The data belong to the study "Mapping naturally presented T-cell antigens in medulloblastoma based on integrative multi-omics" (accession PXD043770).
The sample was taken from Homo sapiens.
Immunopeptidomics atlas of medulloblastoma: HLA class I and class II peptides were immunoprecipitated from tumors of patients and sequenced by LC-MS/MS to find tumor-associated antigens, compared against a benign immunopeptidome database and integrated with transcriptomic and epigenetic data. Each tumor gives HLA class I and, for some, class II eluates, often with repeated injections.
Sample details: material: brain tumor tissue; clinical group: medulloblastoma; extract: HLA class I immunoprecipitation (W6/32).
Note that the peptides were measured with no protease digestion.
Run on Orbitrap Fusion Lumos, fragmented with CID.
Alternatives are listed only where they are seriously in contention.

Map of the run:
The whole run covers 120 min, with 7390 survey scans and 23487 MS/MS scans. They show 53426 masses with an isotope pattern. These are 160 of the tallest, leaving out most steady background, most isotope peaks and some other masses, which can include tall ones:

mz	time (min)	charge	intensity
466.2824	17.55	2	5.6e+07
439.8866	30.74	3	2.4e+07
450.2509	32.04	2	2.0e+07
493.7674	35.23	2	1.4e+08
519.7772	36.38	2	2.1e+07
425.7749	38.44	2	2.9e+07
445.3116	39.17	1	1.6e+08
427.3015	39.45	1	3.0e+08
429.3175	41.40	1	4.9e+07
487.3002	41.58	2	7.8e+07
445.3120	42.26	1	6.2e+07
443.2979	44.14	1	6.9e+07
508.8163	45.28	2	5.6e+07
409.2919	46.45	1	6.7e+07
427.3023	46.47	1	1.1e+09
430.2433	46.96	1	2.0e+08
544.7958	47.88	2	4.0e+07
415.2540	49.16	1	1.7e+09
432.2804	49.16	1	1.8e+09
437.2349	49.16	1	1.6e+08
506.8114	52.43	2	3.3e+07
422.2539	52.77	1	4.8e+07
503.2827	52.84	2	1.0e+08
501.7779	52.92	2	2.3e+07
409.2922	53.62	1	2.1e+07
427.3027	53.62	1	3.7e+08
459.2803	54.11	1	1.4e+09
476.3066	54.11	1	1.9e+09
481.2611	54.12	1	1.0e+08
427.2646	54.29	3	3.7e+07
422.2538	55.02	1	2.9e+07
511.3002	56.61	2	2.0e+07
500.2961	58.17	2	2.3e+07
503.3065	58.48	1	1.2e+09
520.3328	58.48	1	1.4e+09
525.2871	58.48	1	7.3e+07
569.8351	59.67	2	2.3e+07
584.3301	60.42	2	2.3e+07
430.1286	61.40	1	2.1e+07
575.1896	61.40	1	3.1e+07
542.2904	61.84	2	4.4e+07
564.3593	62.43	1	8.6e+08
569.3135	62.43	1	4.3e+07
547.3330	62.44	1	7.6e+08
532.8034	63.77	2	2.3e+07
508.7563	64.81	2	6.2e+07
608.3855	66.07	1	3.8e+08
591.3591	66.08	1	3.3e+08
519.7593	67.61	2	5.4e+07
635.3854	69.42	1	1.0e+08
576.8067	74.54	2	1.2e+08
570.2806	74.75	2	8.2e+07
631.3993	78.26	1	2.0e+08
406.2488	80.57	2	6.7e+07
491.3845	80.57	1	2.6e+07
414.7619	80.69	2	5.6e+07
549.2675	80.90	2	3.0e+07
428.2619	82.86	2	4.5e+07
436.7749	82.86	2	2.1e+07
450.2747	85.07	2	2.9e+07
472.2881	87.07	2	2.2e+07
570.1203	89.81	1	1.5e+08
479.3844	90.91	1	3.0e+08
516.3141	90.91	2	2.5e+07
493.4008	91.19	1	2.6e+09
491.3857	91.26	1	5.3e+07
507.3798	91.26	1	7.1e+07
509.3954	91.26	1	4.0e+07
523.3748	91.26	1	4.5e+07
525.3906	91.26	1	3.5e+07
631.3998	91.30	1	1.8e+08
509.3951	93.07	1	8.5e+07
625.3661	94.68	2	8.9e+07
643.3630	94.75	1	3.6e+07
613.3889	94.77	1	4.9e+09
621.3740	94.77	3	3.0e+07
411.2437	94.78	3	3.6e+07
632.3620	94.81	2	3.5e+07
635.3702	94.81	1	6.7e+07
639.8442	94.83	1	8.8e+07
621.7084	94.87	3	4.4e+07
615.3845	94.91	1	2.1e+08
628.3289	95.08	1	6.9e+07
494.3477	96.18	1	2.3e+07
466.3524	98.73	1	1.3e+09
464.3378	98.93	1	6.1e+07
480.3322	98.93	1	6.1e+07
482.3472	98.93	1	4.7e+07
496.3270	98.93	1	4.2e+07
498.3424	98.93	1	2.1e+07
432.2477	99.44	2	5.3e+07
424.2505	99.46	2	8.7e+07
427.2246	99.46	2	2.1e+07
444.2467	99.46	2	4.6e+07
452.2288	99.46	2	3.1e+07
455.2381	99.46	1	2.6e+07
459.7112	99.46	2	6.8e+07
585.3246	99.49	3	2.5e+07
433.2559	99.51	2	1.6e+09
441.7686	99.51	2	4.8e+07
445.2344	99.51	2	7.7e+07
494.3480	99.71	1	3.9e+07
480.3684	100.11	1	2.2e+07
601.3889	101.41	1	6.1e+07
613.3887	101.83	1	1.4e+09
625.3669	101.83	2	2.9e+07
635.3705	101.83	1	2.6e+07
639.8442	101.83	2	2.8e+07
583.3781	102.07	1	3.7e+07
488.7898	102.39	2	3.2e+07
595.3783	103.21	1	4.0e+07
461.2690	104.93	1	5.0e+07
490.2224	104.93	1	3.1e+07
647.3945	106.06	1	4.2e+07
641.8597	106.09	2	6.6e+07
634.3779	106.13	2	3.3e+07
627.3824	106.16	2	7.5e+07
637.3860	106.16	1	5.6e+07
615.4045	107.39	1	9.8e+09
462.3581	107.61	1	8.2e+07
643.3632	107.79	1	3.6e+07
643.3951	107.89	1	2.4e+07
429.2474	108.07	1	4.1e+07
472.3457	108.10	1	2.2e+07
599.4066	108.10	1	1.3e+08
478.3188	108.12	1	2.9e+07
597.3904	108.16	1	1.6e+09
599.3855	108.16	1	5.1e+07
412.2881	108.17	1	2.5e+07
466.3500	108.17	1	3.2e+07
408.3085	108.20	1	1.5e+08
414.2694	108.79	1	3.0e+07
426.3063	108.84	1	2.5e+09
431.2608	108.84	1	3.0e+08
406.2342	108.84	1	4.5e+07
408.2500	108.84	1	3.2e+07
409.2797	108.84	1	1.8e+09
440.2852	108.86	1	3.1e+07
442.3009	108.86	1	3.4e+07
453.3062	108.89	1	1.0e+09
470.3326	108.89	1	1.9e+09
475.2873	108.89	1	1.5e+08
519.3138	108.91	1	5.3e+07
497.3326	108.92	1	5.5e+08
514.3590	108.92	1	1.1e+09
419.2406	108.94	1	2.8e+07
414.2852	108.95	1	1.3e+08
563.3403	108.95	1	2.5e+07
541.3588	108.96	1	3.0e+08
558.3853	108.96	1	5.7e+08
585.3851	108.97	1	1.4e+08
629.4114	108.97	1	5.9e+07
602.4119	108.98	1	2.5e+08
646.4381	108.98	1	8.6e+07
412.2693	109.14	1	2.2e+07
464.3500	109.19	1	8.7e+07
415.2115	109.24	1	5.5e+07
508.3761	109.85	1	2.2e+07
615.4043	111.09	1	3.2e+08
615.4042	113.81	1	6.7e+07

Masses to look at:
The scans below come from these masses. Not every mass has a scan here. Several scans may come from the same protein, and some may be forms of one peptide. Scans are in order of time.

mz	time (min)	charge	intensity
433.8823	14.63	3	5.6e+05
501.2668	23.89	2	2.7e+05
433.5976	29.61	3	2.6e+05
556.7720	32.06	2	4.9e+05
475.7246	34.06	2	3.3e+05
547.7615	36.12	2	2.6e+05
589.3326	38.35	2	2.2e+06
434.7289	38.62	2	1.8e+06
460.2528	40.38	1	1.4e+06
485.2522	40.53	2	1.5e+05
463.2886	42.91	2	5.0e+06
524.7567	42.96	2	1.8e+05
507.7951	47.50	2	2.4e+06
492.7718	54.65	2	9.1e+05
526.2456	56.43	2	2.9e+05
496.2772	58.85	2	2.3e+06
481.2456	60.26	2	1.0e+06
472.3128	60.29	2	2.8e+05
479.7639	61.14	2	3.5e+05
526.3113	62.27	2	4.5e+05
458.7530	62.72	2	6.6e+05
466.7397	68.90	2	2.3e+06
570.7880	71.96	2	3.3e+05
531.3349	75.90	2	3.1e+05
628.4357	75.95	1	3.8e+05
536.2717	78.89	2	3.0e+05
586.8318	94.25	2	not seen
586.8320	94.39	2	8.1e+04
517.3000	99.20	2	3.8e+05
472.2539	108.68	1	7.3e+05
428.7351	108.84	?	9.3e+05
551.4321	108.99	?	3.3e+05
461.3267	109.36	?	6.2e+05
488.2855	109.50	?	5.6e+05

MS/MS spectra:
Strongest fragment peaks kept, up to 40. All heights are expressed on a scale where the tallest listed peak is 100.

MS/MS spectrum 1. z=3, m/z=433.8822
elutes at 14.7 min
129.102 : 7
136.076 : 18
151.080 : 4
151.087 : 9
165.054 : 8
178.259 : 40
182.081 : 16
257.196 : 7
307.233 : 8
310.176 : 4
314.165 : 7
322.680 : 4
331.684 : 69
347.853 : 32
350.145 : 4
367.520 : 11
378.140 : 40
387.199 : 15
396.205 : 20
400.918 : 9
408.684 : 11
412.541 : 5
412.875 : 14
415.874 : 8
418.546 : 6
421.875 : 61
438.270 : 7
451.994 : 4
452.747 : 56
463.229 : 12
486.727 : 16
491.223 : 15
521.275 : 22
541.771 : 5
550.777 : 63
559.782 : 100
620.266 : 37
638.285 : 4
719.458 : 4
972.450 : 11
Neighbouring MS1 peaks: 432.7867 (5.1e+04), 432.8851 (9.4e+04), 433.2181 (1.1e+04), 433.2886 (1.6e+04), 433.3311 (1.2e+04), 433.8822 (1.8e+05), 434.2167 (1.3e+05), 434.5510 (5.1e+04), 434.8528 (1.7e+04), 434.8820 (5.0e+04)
Peptide candidates:
* EEHLESHKKY | confident
Fragment assignments:
182.081 → y1
310.176 → y2
438.270 → y3
331.684 → y5++
396.205 → y6++
452.747 → y7++
521.275 → y8++
347.853 → y8+++
559.782 → b9++
322.680 → y5-H2O++
387.199 → y6-H2O++
378.140 → b3-H2O
491.223 → b4-H2O
620.266 → b5-H2O
972.450 → b8-H2O
486.727 → b8-H2O++
550.777 → b9-H2O++
257.196 → internal KK
136.076 → imm Y

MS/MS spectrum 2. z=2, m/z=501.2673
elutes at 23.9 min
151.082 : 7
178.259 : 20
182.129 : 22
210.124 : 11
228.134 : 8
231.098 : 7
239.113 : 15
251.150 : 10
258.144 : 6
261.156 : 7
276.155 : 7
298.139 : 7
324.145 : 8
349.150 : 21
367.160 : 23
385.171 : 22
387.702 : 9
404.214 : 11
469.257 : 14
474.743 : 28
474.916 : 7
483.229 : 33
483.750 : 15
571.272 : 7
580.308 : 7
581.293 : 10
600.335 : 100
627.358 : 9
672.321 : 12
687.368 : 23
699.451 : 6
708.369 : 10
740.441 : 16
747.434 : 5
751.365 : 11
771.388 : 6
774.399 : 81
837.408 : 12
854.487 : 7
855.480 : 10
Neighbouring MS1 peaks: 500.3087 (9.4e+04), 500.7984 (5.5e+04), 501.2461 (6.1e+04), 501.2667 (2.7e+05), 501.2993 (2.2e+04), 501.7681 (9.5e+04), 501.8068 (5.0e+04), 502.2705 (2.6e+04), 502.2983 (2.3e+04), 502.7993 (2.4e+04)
Peptide candidates:
* QVSSPVQEK | fairly confident
Fragment assignments:
276.155 → y2
404.214 → y3
600.335 → y5
687.368 → y6
774.399 → y7
387.702 → y7++
228.134 → b2
258.144 → y2-H2O
210.124 → b2-H2O
298.139 → b3-NH3
385.171 → b4-NH3
580.308 → b6-H2O
581.293 → b6-NH3
708.369 → b7-H2O
837.408 → b8-H2O

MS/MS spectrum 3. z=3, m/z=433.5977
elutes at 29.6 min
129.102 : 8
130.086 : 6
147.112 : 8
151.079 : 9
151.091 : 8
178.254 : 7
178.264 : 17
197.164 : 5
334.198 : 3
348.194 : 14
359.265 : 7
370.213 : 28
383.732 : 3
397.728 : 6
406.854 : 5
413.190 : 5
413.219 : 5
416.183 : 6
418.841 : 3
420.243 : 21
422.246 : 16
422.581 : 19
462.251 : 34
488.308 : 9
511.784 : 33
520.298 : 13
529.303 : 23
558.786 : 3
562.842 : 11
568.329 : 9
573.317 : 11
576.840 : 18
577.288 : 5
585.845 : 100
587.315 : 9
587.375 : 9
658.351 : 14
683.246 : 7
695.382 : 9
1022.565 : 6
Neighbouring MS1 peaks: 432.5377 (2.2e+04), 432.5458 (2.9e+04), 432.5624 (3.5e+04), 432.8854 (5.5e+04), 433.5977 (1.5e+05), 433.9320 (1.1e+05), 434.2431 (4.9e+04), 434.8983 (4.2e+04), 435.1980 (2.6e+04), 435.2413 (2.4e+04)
Peptide candidates:
* KIREGQVEVLK | confident
Fragment assignments:
147.112 → y1
359.265 → y3
488.308 → y4
587.375 → y5
529.303 → y9++
585.845 → y10++
520.298 → b9++
576.840 → b10++
129.102 → y1-H2O
130.086 → y1-NH3
695.382 → b6-NH3
348.194 → b6-NH3++
397.728 → b7-NH3++
462.251 → b8-NH3++
1022.565 → b9-NH3
511.784 → b9-NH3++
568.329 → b10-NH3++

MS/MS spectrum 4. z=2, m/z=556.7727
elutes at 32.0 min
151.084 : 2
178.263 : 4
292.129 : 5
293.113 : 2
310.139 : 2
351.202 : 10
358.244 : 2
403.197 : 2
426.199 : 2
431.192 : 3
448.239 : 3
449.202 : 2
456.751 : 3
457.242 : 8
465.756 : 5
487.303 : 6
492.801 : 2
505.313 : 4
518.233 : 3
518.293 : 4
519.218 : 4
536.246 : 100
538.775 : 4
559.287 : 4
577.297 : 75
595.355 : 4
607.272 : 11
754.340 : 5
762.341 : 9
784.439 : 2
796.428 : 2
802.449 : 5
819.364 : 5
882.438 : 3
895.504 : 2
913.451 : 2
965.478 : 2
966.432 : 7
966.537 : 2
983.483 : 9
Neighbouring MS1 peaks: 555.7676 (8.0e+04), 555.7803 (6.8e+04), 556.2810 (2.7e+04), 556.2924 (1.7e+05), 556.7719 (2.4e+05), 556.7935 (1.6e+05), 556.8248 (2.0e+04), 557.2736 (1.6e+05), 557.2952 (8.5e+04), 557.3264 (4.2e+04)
Peptide candidates:
* RTYDPEGFK | confident
Fragment assignments:
351.202 → y3
577.297 → y5
536.246 → b4
762.341 → b6
819.364 → b7
966.432 → b8
559.287 → y5-H2O
518.233 → b4-H2O
519.218 → b4-NH3
431.192 → internal PEGF
Likely co-fragmented peptide: KTKFPAEQY (2+), giving y2 310.139, b3 358.244, b4 505.313, y5 607.272, y6 754.340, b7 802.449, y7 882.438, y8 983.483

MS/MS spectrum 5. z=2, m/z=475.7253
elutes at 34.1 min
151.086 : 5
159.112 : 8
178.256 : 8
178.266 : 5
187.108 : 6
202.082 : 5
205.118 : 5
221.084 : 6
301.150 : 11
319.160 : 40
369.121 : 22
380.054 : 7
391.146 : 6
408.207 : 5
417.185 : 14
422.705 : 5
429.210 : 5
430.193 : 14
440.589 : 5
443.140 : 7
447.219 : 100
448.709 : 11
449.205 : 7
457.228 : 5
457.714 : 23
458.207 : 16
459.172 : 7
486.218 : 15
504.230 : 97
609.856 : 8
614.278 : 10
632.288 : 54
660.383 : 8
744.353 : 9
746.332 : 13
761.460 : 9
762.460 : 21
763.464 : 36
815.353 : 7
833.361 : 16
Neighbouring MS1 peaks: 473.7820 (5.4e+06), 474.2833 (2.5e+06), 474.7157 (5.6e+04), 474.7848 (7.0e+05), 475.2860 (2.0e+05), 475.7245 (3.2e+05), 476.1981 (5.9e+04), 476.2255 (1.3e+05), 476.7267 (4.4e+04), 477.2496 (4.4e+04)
Peptide candidates:
* TSSDIQNSV | confident
Fragment assignments:
205.118 → y2
319.160 → y3
447.219 → y4
391.146 → b4
504.230 → b5
632.288 → b6
746.332 → b7
833.361 → b8
187.108 → y2-H2O
301.150 → y3-H2O
429.210 → y4-H2O
430.193 → y4-NH3
744.353 → y7-H2O
486.218 → b5-H2O
614.278 → b6-H2O
815.353 → b8-H2O
202.082 → internal NS

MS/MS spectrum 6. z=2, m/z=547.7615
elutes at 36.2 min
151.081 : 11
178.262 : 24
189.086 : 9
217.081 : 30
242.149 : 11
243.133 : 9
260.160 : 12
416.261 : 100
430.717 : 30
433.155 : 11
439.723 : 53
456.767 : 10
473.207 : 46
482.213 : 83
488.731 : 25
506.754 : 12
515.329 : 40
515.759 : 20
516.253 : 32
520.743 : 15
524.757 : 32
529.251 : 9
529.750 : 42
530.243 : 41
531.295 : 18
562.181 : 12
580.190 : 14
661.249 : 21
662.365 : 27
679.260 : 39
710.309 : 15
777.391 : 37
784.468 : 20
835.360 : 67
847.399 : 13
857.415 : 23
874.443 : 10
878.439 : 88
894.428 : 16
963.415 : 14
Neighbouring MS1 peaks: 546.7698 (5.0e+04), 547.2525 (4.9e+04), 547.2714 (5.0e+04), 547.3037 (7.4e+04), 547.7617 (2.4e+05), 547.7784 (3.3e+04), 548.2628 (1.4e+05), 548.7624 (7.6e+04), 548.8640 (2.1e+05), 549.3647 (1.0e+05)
Peptide candidates:
* SETDM[+15.9949]VRQI | confident
Fragment assignments:
260.160 → y2
416.261 → y3
515.329 → y4
662.365 → y5
777.391 → y6
878.439 → y7
439.723 → y7++
217.081 → b2
433.155 → b4
580.190 → b5
679.260 → b6
835.360 → b7
963.415 → b8
482.213 → b8++
242.149 → y2-H2O
243.133 → y2-NH3
430.717 → y7-H2O++
562.181 → b5-H2O
661.249 → b6-H2O
473.207 → b8-H2O++
189.086 → a2
515.759 → prec-CH4SO++

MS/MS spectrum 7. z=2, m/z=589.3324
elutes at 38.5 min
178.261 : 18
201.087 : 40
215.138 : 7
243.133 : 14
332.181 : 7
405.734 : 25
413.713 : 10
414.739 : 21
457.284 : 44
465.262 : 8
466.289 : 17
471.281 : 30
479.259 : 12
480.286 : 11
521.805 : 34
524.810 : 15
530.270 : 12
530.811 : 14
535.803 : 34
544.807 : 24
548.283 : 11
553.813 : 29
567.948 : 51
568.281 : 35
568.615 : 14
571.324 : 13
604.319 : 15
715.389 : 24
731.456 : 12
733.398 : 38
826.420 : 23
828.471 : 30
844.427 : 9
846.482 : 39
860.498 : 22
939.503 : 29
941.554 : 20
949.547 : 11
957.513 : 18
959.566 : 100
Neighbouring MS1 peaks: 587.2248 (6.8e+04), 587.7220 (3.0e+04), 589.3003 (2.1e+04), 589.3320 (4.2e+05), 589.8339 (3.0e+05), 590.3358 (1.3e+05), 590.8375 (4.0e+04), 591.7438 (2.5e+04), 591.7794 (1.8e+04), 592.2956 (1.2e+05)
Peptide candidates:
* EVYRGKLIEA | confident
Fragment assignments:
332.181 → y3
949.547 → y8
524.810 → y9++
548.283 → b4
733.398 → b6
846.482 → b7
959.566 → b8
480.286 → b8++
544.807 → b9++
201.087 → y2-H2O
530.270 → b4-H2O
715.389 → b6-H2O
828.471 → b7-H2O
414.739 → b7-H2O++
941.554 → b8-H2O
471.281 → b8-H2O++
535.803 → b9-H2O++
215.138 → internal IE-CO
243.133 → internal IE

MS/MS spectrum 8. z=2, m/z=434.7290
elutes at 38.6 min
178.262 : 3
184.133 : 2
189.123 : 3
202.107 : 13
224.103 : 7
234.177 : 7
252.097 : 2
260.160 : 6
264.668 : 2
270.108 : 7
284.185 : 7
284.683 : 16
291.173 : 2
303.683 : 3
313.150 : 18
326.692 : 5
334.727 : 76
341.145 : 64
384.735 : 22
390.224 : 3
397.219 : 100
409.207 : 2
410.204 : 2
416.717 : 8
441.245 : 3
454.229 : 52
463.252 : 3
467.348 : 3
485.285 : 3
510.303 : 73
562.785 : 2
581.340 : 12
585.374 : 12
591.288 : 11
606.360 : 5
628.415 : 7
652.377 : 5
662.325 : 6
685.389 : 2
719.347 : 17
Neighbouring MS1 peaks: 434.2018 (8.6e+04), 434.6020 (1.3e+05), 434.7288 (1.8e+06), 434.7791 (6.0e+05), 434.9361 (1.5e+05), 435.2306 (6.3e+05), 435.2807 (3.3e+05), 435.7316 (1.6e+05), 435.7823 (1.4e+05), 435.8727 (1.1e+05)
Peptide candidates:
* ESAALHAGL | confident
Fragment assignments:
189.123 → y2
260.160 → y3
397.219 → y4
510.303 → y5
581.340 → y6
291.173 → y6++
652.377 → y7
326.692 → y7++
270.108 → b3-H2O
341.145 → b4-H2O
454.229 → b5-H2O
591.288 → b6-H2O
662.325 → b7-H2O
719.347 → b8-H2O

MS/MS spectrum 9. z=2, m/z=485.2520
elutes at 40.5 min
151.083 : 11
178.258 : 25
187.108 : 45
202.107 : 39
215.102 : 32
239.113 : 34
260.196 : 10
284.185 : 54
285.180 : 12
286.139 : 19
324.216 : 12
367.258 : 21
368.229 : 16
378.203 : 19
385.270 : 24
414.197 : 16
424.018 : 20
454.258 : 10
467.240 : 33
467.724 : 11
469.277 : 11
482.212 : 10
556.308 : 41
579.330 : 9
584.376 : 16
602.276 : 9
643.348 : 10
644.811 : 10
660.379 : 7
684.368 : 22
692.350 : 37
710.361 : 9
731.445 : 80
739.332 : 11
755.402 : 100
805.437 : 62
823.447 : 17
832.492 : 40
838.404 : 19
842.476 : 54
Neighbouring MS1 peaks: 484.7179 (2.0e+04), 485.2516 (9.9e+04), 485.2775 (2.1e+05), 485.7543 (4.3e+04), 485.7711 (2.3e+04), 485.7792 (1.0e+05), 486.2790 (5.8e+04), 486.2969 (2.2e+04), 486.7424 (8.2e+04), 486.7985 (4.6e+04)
Peptide candidates:
* DVAQSTHVL | confident
Fragment assignments:
368.229 → y3
469.277 → y4
556.308 → y5
684.368 → y6
755.402 → y7
378.203 → y7++
215.102 → b2
286.139 → b3
414.197 → b4
602.276 → b6
739.332 → b7
838.404 → b8
187.108 → a2

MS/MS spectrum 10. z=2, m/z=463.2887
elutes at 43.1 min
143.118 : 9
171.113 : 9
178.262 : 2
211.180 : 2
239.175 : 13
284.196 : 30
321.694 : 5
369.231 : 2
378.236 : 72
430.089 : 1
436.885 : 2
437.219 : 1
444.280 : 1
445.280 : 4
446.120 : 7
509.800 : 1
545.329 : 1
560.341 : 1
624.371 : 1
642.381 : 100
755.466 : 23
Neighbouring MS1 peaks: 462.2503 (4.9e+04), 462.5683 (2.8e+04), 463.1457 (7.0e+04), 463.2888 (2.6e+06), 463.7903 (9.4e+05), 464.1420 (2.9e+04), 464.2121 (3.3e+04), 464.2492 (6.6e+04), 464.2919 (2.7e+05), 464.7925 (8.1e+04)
Peptide candidates:
* AVLPTPVTK | confident
Fragment assignments:
444.280 → y4
545.329 → y5
642.381 → y6
321.694 → y6++
755.466 → y7
378.236 → y7++
171.113 → b2
284.196 → b3
624.371 → y6-H2O
369.231 → y7-H2O++
143.118 → a2

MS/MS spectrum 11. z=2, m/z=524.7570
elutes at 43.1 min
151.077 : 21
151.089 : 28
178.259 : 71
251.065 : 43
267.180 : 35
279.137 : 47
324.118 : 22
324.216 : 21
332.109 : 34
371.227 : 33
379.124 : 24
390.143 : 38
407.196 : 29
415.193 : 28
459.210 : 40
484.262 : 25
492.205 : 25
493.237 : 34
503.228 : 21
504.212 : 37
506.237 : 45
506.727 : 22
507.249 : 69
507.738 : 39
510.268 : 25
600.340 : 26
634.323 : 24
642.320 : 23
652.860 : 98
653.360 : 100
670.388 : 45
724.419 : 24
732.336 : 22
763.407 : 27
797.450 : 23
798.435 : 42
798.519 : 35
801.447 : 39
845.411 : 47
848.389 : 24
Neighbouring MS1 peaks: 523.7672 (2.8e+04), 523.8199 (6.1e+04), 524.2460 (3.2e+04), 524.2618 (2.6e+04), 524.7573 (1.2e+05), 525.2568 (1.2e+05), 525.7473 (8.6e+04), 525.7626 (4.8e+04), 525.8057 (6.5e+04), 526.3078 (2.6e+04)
Peptide candidates:
* NTAQINQM[+15.9949]L | fairly confident
Fragment assignments:
279.137 → y2
407.196 → y3
634.323 → y5
415.193 → b4
642.320 → b6
503.228 → y4-H2O
504.212 → y4-NH3
510.268 → b5-H2O

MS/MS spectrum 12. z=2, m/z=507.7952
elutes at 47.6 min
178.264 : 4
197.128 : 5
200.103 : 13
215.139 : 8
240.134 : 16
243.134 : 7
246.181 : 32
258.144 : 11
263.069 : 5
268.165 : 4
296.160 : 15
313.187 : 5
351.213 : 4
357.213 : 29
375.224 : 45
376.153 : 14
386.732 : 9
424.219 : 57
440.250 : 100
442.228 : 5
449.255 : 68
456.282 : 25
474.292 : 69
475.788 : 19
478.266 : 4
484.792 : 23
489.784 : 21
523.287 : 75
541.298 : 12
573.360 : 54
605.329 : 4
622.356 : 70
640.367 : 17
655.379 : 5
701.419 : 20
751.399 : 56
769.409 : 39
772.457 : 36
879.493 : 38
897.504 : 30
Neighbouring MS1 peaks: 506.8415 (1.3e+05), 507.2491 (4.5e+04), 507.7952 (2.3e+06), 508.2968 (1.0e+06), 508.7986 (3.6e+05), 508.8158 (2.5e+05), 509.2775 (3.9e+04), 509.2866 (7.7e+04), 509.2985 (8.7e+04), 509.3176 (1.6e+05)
Peptide candidates:
* EIAQVVEKV | confident
Fragment assignments:
246.181 → y2
375.224 → y3
474.292 → y4
573.360 → y5
701.419 → y6
351.213 → y6++
772.457 → y7
386.732 → y7++
243.134 → b2
442.228 → b4
541.298 → b5
640.367 → b6
769.409 → b7
897.504 → b8
449.255 → b8++
357.213 → y3-H2O
456.282 → y4-H2O
296.160 → b3-H2O
424.219 → b4-H2O
523.287 → b5-H2O
622.356 → b6-H2O
751.399 → b7-H2O
879.493 → b8-H2O
440.250 → b8-H2O++
215.139 → a2
200.103 → internal AQ
240.134 → internal EK-H2O
258.144 → internal EK
313.187 → internal IAQ

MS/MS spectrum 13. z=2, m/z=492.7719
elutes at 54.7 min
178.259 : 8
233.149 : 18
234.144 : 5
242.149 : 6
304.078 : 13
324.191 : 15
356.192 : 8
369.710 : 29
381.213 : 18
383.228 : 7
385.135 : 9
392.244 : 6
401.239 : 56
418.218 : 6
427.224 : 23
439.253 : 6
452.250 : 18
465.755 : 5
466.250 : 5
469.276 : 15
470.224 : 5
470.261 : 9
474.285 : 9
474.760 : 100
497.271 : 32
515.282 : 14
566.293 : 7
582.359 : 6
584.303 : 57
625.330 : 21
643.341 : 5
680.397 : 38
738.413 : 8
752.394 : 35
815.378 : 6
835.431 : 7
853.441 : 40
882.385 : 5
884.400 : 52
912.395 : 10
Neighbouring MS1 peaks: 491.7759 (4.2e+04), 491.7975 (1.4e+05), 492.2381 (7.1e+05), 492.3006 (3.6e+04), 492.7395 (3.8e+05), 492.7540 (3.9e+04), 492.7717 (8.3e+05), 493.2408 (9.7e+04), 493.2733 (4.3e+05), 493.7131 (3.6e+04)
Peptide candidates:
* EVIQNPATI | confident
Fragment assignments:
233.149 → y2
401.239 → y4
515.282 → y5
643.341 → y6
470.261 → b4
584.303 → b5
752.394 → b7
853.441 → b8
383.228 → y4-H2O
497.271 → y5-H2O
625.330 → y6-H2O
738.413 → y7-H2O
324.191 → b3-H2O
452.250 → b4-H2O
566.293 → b5-H2O
835.431 → b8-H2O
242.149 → internal IQ
356.192 → internal IQN

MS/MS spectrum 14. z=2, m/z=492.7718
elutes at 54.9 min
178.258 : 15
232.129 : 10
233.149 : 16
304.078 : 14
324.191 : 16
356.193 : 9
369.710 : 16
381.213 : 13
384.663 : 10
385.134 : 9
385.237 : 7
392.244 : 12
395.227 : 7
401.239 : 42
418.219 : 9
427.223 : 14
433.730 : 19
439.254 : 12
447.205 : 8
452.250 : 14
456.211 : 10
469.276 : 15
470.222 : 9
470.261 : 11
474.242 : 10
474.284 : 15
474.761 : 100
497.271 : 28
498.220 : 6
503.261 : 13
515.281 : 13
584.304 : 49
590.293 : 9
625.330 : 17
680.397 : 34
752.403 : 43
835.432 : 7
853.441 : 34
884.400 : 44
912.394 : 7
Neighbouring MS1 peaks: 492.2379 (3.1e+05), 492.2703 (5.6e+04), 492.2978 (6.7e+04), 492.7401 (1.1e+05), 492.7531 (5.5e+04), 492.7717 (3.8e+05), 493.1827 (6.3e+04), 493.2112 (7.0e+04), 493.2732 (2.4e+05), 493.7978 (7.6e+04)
Same precursor as scan 13 and at about the same time. Recurring here: scan 13's b4, b5, b8, y2, y4 and y5.
Peptide candidates:
* EVIQNPATI | confident
Fragment assignments:
233.149 → y2
401.239 → y4
515.281 → y5
470.261 → b4
584.304 → b5
853.441 → b8
497.271 → y5-H2O
625.330 → y6-H2O
324.191 → b3-H2O
452.250 → b4-H2O
835.432 → b8-H2O
356.193 → internal IQN

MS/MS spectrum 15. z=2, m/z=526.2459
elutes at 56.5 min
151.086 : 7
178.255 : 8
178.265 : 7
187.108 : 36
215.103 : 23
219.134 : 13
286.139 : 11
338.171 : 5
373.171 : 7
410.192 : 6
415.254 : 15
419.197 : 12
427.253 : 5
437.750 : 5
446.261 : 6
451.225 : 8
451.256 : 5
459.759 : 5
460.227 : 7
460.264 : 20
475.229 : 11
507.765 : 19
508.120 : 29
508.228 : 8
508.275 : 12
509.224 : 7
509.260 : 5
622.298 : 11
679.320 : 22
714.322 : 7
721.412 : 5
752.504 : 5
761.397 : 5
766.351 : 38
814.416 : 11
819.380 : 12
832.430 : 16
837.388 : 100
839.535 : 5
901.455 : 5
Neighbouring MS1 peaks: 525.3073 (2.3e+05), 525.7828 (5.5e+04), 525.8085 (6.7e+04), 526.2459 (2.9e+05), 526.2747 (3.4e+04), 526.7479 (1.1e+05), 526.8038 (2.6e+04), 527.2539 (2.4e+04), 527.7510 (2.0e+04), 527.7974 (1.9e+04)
Peptide candidates:
* DVASGFHYGV | confident
Fragment assignments:
338.171 → y3
475.229 → y4
622.298 → y5
679.320 → y6
766.351 → y7
837.388 → y8
419.197 → y8++
215.103 → b2
286.139 → b3
373.171 → b4
714.322 → b7
819.380 → y8-H2O
410.192 → y8-H2O++
187.108 → a2

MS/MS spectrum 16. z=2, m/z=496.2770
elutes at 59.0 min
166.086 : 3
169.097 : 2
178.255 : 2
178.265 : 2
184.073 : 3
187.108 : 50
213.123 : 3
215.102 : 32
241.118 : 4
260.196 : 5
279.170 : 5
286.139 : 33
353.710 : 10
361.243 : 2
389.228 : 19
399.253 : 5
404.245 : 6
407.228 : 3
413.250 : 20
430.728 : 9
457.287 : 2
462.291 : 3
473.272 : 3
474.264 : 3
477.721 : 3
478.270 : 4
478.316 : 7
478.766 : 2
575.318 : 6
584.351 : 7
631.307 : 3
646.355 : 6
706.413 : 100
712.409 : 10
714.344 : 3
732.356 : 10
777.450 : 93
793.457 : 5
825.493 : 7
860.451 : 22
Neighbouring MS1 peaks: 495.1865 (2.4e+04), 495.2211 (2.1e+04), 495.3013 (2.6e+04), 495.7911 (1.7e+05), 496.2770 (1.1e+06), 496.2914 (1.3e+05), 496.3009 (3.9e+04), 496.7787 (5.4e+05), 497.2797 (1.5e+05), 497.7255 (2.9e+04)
Peptide candidates:
* DVAPFTTKI | confident
Fragment assignments:
260.196 → y2
361.243 → y3
462.291 → y4
706.413 → y6
353.710 → y6++
777.450 → y7
389.228 → y7++
215.102 → b2
286.139 → b3
631.307 → b6
732.356 → b7
860.451 → b8
430.728 → b8++
714.344 → b7-H2O
187.108 → a2
169.097 → internal AP
575.318 → internal PFTTK

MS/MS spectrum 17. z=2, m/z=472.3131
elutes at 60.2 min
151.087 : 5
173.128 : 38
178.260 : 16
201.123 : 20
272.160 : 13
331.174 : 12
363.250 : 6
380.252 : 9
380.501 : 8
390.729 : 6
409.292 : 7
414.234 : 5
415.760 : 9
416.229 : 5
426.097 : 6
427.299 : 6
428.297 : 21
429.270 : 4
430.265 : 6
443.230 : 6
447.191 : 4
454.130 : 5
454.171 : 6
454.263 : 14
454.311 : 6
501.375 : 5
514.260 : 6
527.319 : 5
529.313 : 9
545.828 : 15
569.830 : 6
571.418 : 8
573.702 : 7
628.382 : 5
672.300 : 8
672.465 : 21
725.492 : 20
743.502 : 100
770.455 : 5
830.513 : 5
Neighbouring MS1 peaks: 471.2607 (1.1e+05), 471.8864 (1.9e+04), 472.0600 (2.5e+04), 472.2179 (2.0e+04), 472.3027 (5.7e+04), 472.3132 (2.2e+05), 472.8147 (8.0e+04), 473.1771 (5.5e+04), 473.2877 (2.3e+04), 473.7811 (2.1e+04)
Peptide candidates:
* SLATVILVK | fairly confident
Fragment assignments:
571.418 → y5
672.465 → y6
743.502 → y7
201.123 → b2
272.160 → b3
725.492 → y7-H2O
363.250 → y7-H2O++
454.263 → b5-H2O
173.128 → a2

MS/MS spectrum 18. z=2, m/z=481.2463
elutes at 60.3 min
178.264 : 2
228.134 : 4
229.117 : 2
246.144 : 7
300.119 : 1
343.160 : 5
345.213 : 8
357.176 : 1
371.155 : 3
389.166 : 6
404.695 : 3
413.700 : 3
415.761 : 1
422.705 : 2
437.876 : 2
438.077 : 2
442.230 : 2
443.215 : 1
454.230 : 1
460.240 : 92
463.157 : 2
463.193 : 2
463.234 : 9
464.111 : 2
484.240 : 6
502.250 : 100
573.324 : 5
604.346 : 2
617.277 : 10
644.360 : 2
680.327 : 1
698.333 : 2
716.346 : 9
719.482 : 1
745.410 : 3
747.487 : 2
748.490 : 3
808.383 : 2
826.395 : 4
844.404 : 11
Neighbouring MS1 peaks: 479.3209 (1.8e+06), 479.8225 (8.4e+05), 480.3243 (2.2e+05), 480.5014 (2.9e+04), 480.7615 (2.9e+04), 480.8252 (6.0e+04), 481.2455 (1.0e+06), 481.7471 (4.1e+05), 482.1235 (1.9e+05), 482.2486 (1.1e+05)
Peptide candidates:
* DTTAIDVQV | confident
Fragment assignments:
246.144 → y2
345.213 → y3
460.240 → y4
573.324 → y5
644.360 → y6
745.410 → y7
389.166 → b4
502.250 → b5
617.277 → b6
716.346 → b7
844.404 → b8
228.134 → y2-H2O
229.117 → y2-NH3
442.230 → y4-H2O
443.215 → y4-NH3
300.119 → b3-H2O
371.155 → b4-H2O
484.240 → b5-H2O
698.333 → b7-H2O
826.395 → b8-H2O
343.160 → internal DVQ

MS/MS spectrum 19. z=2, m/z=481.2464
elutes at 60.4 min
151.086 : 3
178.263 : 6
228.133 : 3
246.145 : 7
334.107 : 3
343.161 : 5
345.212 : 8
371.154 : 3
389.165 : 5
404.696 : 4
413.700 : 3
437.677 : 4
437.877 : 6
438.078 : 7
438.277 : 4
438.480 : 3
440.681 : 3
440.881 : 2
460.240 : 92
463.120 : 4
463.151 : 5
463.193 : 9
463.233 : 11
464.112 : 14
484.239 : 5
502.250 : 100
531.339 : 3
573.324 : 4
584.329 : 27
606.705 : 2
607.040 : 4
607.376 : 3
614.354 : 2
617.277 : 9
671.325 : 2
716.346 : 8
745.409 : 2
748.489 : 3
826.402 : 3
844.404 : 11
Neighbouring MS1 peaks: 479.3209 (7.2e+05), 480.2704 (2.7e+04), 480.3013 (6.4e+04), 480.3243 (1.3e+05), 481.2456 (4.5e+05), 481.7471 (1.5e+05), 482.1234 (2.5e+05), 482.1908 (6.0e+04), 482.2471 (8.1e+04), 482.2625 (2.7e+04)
Same precursor as scan 18 and at about the same time. Recurring here: that scan's b6, b7, b8, y2, y3, y4, y5 and y7.
Peptide candidates:
* DTTAIDVQV | confident
Fragment assignments:
246.145 → y2
345.212 → y3
460.240 → y4
573.324 → y5
745.409 → y7
389.165 → b4
502.250 → b5
617.277 → b6
716.346 → b7
844.404 → b8
228.133 → y2-H2O
371.154 → b4-H2O
484.239 → b5-H2O
343.161 → internal DVQ

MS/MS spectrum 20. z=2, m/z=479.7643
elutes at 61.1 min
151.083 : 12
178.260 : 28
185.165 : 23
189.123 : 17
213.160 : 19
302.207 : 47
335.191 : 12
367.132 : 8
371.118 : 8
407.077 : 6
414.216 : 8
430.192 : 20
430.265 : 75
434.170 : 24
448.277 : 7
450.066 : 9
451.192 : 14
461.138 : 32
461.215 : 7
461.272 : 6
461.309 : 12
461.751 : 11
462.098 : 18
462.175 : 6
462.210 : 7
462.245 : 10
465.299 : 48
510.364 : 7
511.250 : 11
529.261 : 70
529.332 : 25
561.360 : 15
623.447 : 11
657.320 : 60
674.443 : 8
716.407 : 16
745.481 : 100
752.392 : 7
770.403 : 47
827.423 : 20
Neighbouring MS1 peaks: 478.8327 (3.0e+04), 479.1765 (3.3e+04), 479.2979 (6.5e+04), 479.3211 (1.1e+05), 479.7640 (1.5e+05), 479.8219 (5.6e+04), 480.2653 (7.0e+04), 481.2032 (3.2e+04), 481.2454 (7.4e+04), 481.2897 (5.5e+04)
Peptide candidates:
* ETAQVQIGL | confident
Fragment assignments:
189.123 → y2
302.207 → y3
430.265 → y4
529.332 → y5
430.192 → b4
529.261 → b5
657.320 → b6
770.403 → b7
827.423 → b8
511.250 → b5-H2O
752.392 → b7-H2O

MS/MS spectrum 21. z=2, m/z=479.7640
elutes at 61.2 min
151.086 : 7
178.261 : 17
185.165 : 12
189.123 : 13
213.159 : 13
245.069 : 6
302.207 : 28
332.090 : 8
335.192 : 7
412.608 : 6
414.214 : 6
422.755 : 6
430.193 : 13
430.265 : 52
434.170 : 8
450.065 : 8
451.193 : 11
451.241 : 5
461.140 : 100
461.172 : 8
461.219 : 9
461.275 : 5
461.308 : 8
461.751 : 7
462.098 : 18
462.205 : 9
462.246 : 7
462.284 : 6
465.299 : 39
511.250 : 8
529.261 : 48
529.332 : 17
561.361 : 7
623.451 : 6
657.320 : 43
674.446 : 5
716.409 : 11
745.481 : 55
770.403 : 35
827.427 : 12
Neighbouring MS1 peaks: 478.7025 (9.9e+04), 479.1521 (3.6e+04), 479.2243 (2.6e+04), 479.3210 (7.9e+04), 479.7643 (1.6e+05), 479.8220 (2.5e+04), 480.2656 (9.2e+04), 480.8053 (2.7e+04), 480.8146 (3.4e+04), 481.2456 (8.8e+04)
The same precursor as scan 20 and at about the same time. Recurring here: that scan's b5, b6, b7, b8, y2, y3, y4 and y5.
Peptide candidates:
* ETAQVQIGL | confident
Fragment assignments:
189.123 → y2
302.207 → y3
430.265 → y4
529.332 → y5
430.193 → b4
529.261 → b5
657.320 → b6
770.403 → b7
827.427 → b8
511.250 → b5-H2O

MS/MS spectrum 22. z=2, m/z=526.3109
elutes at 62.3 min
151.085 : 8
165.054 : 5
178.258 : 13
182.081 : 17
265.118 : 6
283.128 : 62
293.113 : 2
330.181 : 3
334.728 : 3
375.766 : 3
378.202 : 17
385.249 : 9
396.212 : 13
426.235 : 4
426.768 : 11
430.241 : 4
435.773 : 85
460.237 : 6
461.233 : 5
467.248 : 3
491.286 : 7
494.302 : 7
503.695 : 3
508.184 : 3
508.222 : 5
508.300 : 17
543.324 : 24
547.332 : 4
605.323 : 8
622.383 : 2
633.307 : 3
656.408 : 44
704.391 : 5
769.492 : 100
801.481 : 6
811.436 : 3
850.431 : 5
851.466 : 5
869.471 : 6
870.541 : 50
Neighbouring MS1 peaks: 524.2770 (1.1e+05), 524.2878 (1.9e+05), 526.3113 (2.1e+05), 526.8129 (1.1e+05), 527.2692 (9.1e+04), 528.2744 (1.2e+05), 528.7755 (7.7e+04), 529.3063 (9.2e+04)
Peptide candidates:
* RSSVILLTY | confident
Fragment assignments:
182.081 → y1
283.128 → y2
396.212 → y3
622.383 → y5
430.241 → b4
543.324 → b5
656.408 → b6
769.492 → b7
385.249 → b7++
870.541 → b8
435.773 → b8++
265.118 → y2-H2O
378.202 → y3-H2O
491.286 → y4-H2O
426.768 → b8-H2O++

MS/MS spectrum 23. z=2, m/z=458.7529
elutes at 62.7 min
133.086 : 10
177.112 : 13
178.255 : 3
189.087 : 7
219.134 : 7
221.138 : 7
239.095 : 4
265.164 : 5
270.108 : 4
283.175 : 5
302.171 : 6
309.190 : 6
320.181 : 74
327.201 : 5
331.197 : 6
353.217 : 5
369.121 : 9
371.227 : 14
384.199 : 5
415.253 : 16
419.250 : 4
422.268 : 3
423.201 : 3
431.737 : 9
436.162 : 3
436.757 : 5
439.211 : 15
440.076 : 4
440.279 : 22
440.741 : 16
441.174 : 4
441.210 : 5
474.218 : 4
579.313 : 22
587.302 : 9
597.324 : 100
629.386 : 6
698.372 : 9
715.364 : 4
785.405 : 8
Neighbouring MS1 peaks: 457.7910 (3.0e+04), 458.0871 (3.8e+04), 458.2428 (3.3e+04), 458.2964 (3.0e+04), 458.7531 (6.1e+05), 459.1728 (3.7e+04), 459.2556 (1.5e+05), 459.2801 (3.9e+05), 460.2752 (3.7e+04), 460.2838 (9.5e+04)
Peptide candidates:
* EASPLVTSI | confident
Fragment assignments:
219.134 → y2
320.181 → y3
419.250 → y4
629.386 → y6
597.324 → b6
698.372 → b7
785.405 → b8
302.171 → y3-H2O
270.108 → b3-H2O
579.313 → b6-H2O
189.087 → internal TS

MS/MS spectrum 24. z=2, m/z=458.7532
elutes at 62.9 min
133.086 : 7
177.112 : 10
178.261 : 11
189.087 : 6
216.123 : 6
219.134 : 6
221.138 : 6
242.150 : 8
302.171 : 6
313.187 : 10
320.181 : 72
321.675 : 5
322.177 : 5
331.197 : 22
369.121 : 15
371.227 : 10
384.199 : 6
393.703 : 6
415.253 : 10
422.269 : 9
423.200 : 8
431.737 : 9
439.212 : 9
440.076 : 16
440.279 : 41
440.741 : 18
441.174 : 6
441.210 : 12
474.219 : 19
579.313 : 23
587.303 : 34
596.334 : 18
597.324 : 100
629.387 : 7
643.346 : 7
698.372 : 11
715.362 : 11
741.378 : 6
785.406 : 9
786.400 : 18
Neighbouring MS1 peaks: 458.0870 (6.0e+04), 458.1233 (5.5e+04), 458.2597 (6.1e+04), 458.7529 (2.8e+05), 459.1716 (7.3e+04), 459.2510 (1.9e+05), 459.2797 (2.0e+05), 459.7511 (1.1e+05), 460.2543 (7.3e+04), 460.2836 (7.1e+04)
Same precursor as scan 23 and at about the same time. Shared peaks include that scan's b6, b7, b8, y2, y3 and y6.
Peptide candidates:
* EASPLVTSI | fairly confident
Fragment assignments:
219.134 → y2
320.181 → y3
629.387 → y6
597.324 → b6
698.372 → b7
785.406 → b8
302.171 → y3-H2O
579.313 → b6-H2O

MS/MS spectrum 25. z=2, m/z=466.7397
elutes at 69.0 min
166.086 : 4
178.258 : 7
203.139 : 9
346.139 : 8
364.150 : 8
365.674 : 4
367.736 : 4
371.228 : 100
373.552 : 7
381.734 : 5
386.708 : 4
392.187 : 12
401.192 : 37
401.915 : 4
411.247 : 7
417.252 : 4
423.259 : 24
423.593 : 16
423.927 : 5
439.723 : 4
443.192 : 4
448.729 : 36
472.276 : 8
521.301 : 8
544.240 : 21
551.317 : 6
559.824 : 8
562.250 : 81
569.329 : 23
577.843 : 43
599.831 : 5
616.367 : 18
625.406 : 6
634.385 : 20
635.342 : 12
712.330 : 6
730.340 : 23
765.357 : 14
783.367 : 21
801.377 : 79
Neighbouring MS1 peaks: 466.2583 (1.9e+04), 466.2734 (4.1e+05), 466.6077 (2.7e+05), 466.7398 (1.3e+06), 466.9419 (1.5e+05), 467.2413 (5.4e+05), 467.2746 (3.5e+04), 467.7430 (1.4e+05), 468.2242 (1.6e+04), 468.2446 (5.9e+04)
Peptide candidates:
* ESFPTPAAL | confident
Fragment assignments:
203.139 → y2
371.228 → y4
472.276 → y5
569.329 → y6
364.150 → b3
562.250 → b5
730.340 → b7
801.377 → b8
551.317 → y6-H2O
346.139 → b3-H2O
443.192 → b4-H2O
544.240 → b5-H2O
712.330 → b7-H2O
783.367 → b8-H2O

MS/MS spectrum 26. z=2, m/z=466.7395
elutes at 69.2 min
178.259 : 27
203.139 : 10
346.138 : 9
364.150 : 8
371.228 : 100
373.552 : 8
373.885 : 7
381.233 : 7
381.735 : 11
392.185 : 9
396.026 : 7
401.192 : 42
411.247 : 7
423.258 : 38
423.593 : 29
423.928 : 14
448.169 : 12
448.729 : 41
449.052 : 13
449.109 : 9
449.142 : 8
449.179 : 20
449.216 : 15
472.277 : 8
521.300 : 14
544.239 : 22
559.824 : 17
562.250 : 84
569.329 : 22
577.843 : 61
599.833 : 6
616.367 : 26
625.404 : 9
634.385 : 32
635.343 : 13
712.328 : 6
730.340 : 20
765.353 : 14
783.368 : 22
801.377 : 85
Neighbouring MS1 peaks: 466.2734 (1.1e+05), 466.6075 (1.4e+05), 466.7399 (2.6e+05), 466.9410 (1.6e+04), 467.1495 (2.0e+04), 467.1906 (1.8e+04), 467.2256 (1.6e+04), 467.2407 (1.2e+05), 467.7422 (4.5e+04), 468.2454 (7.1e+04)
The same precursor as scan 25 and at about the same time. Recurring here: that scan's b3, b5, b7, b8, y2, y4, y5 and y6.
Peptide candidates:
* ESFPTPAAL | confident
Fragment assignments:
203.139 → y2
371.228 → y4
472.277 → y5
569.329 → y6
364.150 → b3
562.250 → b5
730.340 → b7
801.377 → b8
346.138 → b3-H2O
544.239 → b5-H2O
712.328 → b7-H2O
783.368 → b8-H2O

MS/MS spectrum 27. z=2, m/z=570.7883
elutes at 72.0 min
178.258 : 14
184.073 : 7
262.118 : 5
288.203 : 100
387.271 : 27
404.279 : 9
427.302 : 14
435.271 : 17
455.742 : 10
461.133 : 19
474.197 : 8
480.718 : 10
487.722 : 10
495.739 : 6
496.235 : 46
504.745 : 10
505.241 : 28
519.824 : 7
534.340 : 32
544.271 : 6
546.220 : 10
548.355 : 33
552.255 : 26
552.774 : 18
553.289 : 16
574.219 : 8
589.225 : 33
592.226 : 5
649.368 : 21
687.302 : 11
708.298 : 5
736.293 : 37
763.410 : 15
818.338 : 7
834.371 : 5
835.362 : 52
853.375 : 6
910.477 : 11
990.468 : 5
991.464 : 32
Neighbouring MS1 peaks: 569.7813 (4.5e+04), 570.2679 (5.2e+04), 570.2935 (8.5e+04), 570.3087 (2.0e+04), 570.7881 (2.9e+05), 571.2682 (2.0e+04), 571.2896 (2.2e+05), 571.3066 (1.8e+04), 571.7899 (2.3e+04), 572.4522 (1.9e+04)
Peptide candidates:
* ETFNDFVRL | confident
Fragment assignments:
288.203 → y2
387.271 → y3
534.340 → y4
649.368 → y5
763.410 → y6
910.477 → y7
455.742 → y7++
853.375 → b7
505.241 → b8++
474.197 → b4-H2O
589.225 → b5-H2O
736.293 → b6-H2O
835.362 → b7-H2O
991.464 → b8-H2O
496.235 → b8-H2O++
262.118 → internal FN

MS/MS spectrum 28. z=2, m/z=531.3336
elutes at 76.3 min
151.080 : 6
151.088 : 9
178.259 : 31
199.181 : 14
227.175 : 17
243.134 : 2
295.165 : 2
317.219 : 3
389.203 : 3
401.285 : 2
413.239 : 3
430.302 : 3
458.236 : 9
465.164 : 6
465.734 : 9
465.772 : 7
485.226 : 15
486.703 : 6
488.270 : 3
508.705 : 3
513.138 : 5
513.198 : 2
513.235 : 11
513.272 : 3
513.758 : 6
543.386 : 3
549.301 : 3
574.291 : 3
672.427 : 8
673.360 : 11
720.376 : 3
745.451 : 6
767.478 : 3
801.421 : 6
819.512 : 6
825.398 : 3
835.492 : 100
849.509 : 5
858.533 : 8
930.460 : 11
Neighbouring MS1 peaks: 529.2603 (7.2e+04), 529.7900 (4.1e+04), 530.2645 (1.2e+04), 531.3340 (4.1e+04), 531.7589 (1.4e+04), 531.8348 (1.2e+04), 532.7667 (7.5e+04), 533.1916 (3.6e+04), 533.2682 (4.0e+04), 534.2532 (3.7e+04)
Peptide candidates:
* ILYEILLGK | confident
Fragment assignments:
317.219 → y3
430.302 → y4
543.386 → y5
672.427 → y6
835.492 → y7
227.175 → b2
745.451 → b6
858.533 → b7
199.181 → a2
243.134 → internal EI
Likely co-fragmented peptide: M[+15.9949]VVDIVQEL (2+), giving y3 389.203, y4 488.270, b5 574.291, b6 673.360, b7 801.421, b8 930.460

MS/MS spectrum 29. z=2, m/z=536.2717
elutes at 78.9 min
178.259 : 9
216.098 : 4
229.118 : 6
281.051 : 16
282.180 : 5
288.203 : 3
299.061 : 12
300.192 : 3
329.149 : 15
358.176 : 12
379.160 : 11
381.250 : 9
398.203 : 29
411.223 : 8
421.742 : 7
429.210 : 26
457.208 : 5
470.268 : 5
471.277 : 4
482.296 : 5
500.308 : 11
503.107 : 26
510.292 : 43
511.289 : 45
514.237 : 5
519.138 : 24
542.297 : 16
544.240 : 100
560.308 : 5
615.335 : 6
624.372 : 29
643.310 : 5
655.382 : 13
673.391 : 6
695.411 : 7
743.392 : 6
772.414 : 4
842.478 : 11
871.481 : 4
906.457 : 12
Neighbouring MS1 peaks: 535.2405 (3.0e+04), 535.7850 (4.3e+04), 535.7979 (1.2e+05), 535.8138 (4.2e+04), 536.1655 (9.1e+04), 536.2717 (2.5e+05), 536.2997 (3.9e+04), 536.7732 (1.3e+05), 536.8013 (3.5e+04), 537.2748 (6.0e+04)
Peptide candidates:
* VESLVSQYF | confident
Fragment assignments:
329.149 → y2
457.208 → y3
544.240 → y4
643.310 → y5
229.118 → b2
615.335 → b6
743.392 → b7
906.457 → b8
411.223 → b4-H2O
510.292 → b5-H2O
282.180 → internal SLV-H2O
300.192 → internal SLV
379.160 → internal SQY
Likely co-fragmented peptide: EVFALIHEL (2+), giving y3 398.203, y4 511.289, b5 560.308, y5 624.372, b6 673.391, y6 695.411, y7 842.478

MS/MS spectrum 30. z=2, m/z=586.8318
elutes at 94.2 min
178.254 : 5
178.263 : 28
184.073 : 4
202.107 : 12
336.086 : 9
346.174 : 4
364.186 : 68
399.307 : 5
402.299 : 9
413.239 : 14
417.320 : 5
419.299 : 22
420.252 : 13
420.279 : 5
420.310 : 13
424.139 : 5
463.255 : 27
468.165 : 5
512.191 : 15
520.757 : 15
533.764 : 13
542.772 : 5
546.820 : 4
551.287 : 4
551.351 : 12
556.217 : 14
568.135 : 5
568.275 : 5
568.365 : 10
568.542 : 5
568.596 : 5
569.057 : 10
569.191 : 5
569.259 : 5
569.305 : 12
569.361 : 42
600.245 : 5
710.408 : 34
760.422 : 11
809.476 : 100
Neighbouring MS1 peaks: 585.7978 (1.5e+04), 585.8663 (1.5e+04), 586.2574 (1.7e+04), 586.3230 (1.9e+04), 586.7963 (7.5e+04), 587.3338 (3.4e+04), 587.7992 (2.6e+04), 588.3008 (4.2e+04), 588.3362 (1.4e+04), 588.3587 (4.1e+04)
Peptide candidates:
* LALDPSLVPTF | fairly confident
Fragment assignments:
364.186 → y3
463.255 → y4
760.422 → y7
413.239 → b4
710.408 → b7
809.476 → b8
346.174 → y3-H2O

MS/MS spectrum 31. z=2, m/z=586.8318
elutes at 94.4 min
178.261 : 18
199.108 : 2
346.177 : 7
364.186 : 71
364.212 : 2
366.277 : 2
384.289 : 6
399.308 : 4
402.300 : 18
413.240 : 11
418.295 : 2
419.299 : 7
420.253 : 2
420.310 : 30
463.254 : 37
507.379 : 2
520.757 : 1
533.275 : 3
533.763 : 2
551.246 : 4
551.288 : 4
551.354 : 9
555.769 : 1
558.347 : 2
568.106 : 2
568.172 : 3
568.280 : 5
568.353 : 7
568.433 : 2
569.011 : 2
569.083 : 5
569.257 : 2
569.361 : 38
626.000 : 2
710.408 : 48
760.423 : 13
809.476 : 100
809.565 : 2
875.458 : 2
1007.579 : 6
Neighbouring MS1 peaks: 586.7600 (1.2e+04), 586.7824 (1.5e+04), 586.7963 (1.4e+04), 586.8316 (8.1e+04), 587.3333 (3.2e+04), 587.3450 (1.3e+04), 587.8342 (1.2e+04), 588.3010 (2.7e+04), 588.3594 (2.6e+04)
The same precursor as scan 30 and at about the same time. The peaks in common include scan 30's b4, b7, b8, y3, y4 and y7.
Peptide candidates:
* LALDPSLVPTF | confident
Fragment assignments:
364.186 → y3
463.254 → y4
760.423 → y7
875.458 → y8
413.240 → b4
710.408 → b7
809.476 → b8
1007.579 → b10
346.177 → y3-H2O
199.108 → internal PT

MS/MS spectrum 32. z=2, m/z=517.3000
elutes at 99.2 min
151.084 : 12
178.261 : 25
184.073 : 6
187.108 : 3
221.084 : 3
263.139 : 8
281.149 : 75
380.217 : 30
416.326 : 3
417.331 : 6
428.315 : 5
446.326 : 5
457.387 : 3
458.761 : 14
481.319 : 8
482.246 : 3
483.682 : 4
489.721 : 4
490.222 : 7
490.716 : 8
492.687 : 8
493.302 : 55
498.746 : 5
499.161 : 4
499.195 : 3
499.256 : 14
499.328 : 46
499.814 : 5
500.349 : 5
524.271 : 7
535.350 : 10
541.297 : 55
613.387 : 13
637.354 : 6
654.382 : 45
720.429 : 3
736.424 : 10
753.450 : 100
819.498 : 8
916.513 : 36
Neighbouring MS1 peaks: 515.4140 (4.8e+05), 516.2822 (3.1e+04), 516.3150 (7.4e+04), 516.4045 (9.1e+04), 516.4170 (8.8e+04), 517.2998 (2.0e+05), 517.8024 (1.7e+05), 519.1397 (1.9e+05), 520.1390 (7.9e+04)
Peptide candidates:
* DVVNILVYV | confident
Fragment assignments:
281.149 → y2
380.217 → y3
493.302 → y4
720.429 → y6
819.498 → y7
541.297 → b5
654.382 → b6
753.450 → b7
916.513 → b8
263.139 → y2-H2O
524.271 → b5-NH3
637.354 → b6-NH3
736.424 → b7-NH3
187.108 → a2

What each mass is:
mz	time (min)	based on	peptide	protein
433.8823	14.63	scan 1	EEHLESHKKY	PALM2AKAP2
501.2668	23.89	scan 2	QVSSPVQEK	PALM2AKAP2
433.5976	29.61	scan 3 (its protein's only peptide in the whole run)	KIREGQVEVLK	CAVIN1 (rests on one peptide)
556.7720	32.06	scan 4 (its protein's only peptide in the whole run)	RTYDPEGFK	NUDT10 (or a close relative) (rests on one peptide)
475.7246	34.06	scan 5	TSSDIQNSV	JMJD1C
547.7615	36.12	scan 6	SETDM[+15.9949]VRQI	VPS51
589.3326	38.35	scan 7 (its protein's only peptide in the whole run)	EVYRGKLIEA	SNRPD3 (rests on one peptide)
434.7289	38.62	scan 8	ESAALHAGL	TACC1
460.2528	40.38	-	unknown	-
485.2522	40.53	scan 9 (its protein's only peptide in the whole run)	DVAQSTHVL	PDE4C (or a close relative) (rests on one peptide)
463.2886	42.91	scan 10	AVLPTPVTK	PHF2
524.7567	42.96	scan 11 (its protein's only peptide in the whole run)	NTAQINQM[+15.9949]L	RFX1 (rests on one peptide)
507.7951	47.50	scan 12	EIAQVVEKV	HELZ2
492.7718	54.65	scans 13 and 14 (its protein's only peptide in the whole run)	EVIQNPATI	ARIH1 (rests on one peptide)
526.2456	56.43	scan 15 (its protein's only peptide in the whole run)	DVASGFHYGV	NR1D1 (or a close relative) (rests on one peptide)
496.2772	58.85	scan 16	DVAPFTTKI	JMJD1C
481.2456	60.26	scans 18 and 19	DTTAIDVQV	VPS51
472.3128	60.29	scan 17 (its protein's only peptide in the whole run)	SLATVILVK	CAMKK2 (rests on one peptide)
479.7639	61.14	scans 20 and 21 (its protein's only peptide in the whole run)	ETAQVQIGL	WWC2 (rests on one peptide)
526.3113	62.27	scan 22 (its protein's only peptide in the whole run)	RSSVILLTY	SLC67A1 (rests on one peptide)
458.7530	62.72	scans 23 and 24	EASPLVTSI	HELZ2
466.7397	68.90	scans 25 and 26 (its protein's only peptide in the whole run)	ESFPTPAAL	INSM1 (rests on one peptide)
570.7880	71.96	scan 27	ETFNDFVRL	ORC5
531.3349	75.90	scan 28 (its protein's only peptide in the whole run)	ILYEILLGK	TRB (or a close relative) (rests on one peptide)
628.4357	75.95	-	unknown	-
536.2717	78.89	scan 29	VESLVSQYF	APOA2
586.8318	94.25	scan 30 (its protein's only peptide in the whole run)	LALDPSLVPTF	DDIT4 (rests on one peptide)
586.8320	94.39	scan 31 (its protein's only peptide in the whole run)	LALDPSLVPTF	DDIT4 (rests on one peptide)
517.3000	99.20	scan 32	DVVNILVYV	JMJD1C
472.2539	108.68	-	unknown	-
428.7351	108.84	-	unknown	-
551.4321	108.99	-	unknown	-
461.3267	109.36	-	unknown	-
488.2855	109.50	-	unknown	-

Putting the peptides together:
- Scans 1 and 2: 2 peptides of PALM2-AKAP2 fusion protein (PALM2AKAP2, Q9Y2D5). These scans cover residues 487-496 and 859-867 of its 1103 residues.
- Scans 5, 16 and 32: 3 peptides of Probable JmjC domain-containing histone demethylation protein 2C (JMJD1C, Q15652). These scans cover residues 1031-1039, 1590-1598 and 2341-2349 of its 2540 residues.
- Scans 6, 18 and 19: 2 peptides of Vacuolar protein sorting-associated protein 51 homolog (VPS51, Q9UID3). These scans cover residues 89-97 and 619-627 of its 782 residues.
- Scans 12, 23 and 24: 2 peptides of 3'-5' exoribonuclease HELZ2 (HELZ2, Q9BYK8). These scans cover residues 1050-1058 and 2359-2367 of its 2896 residues.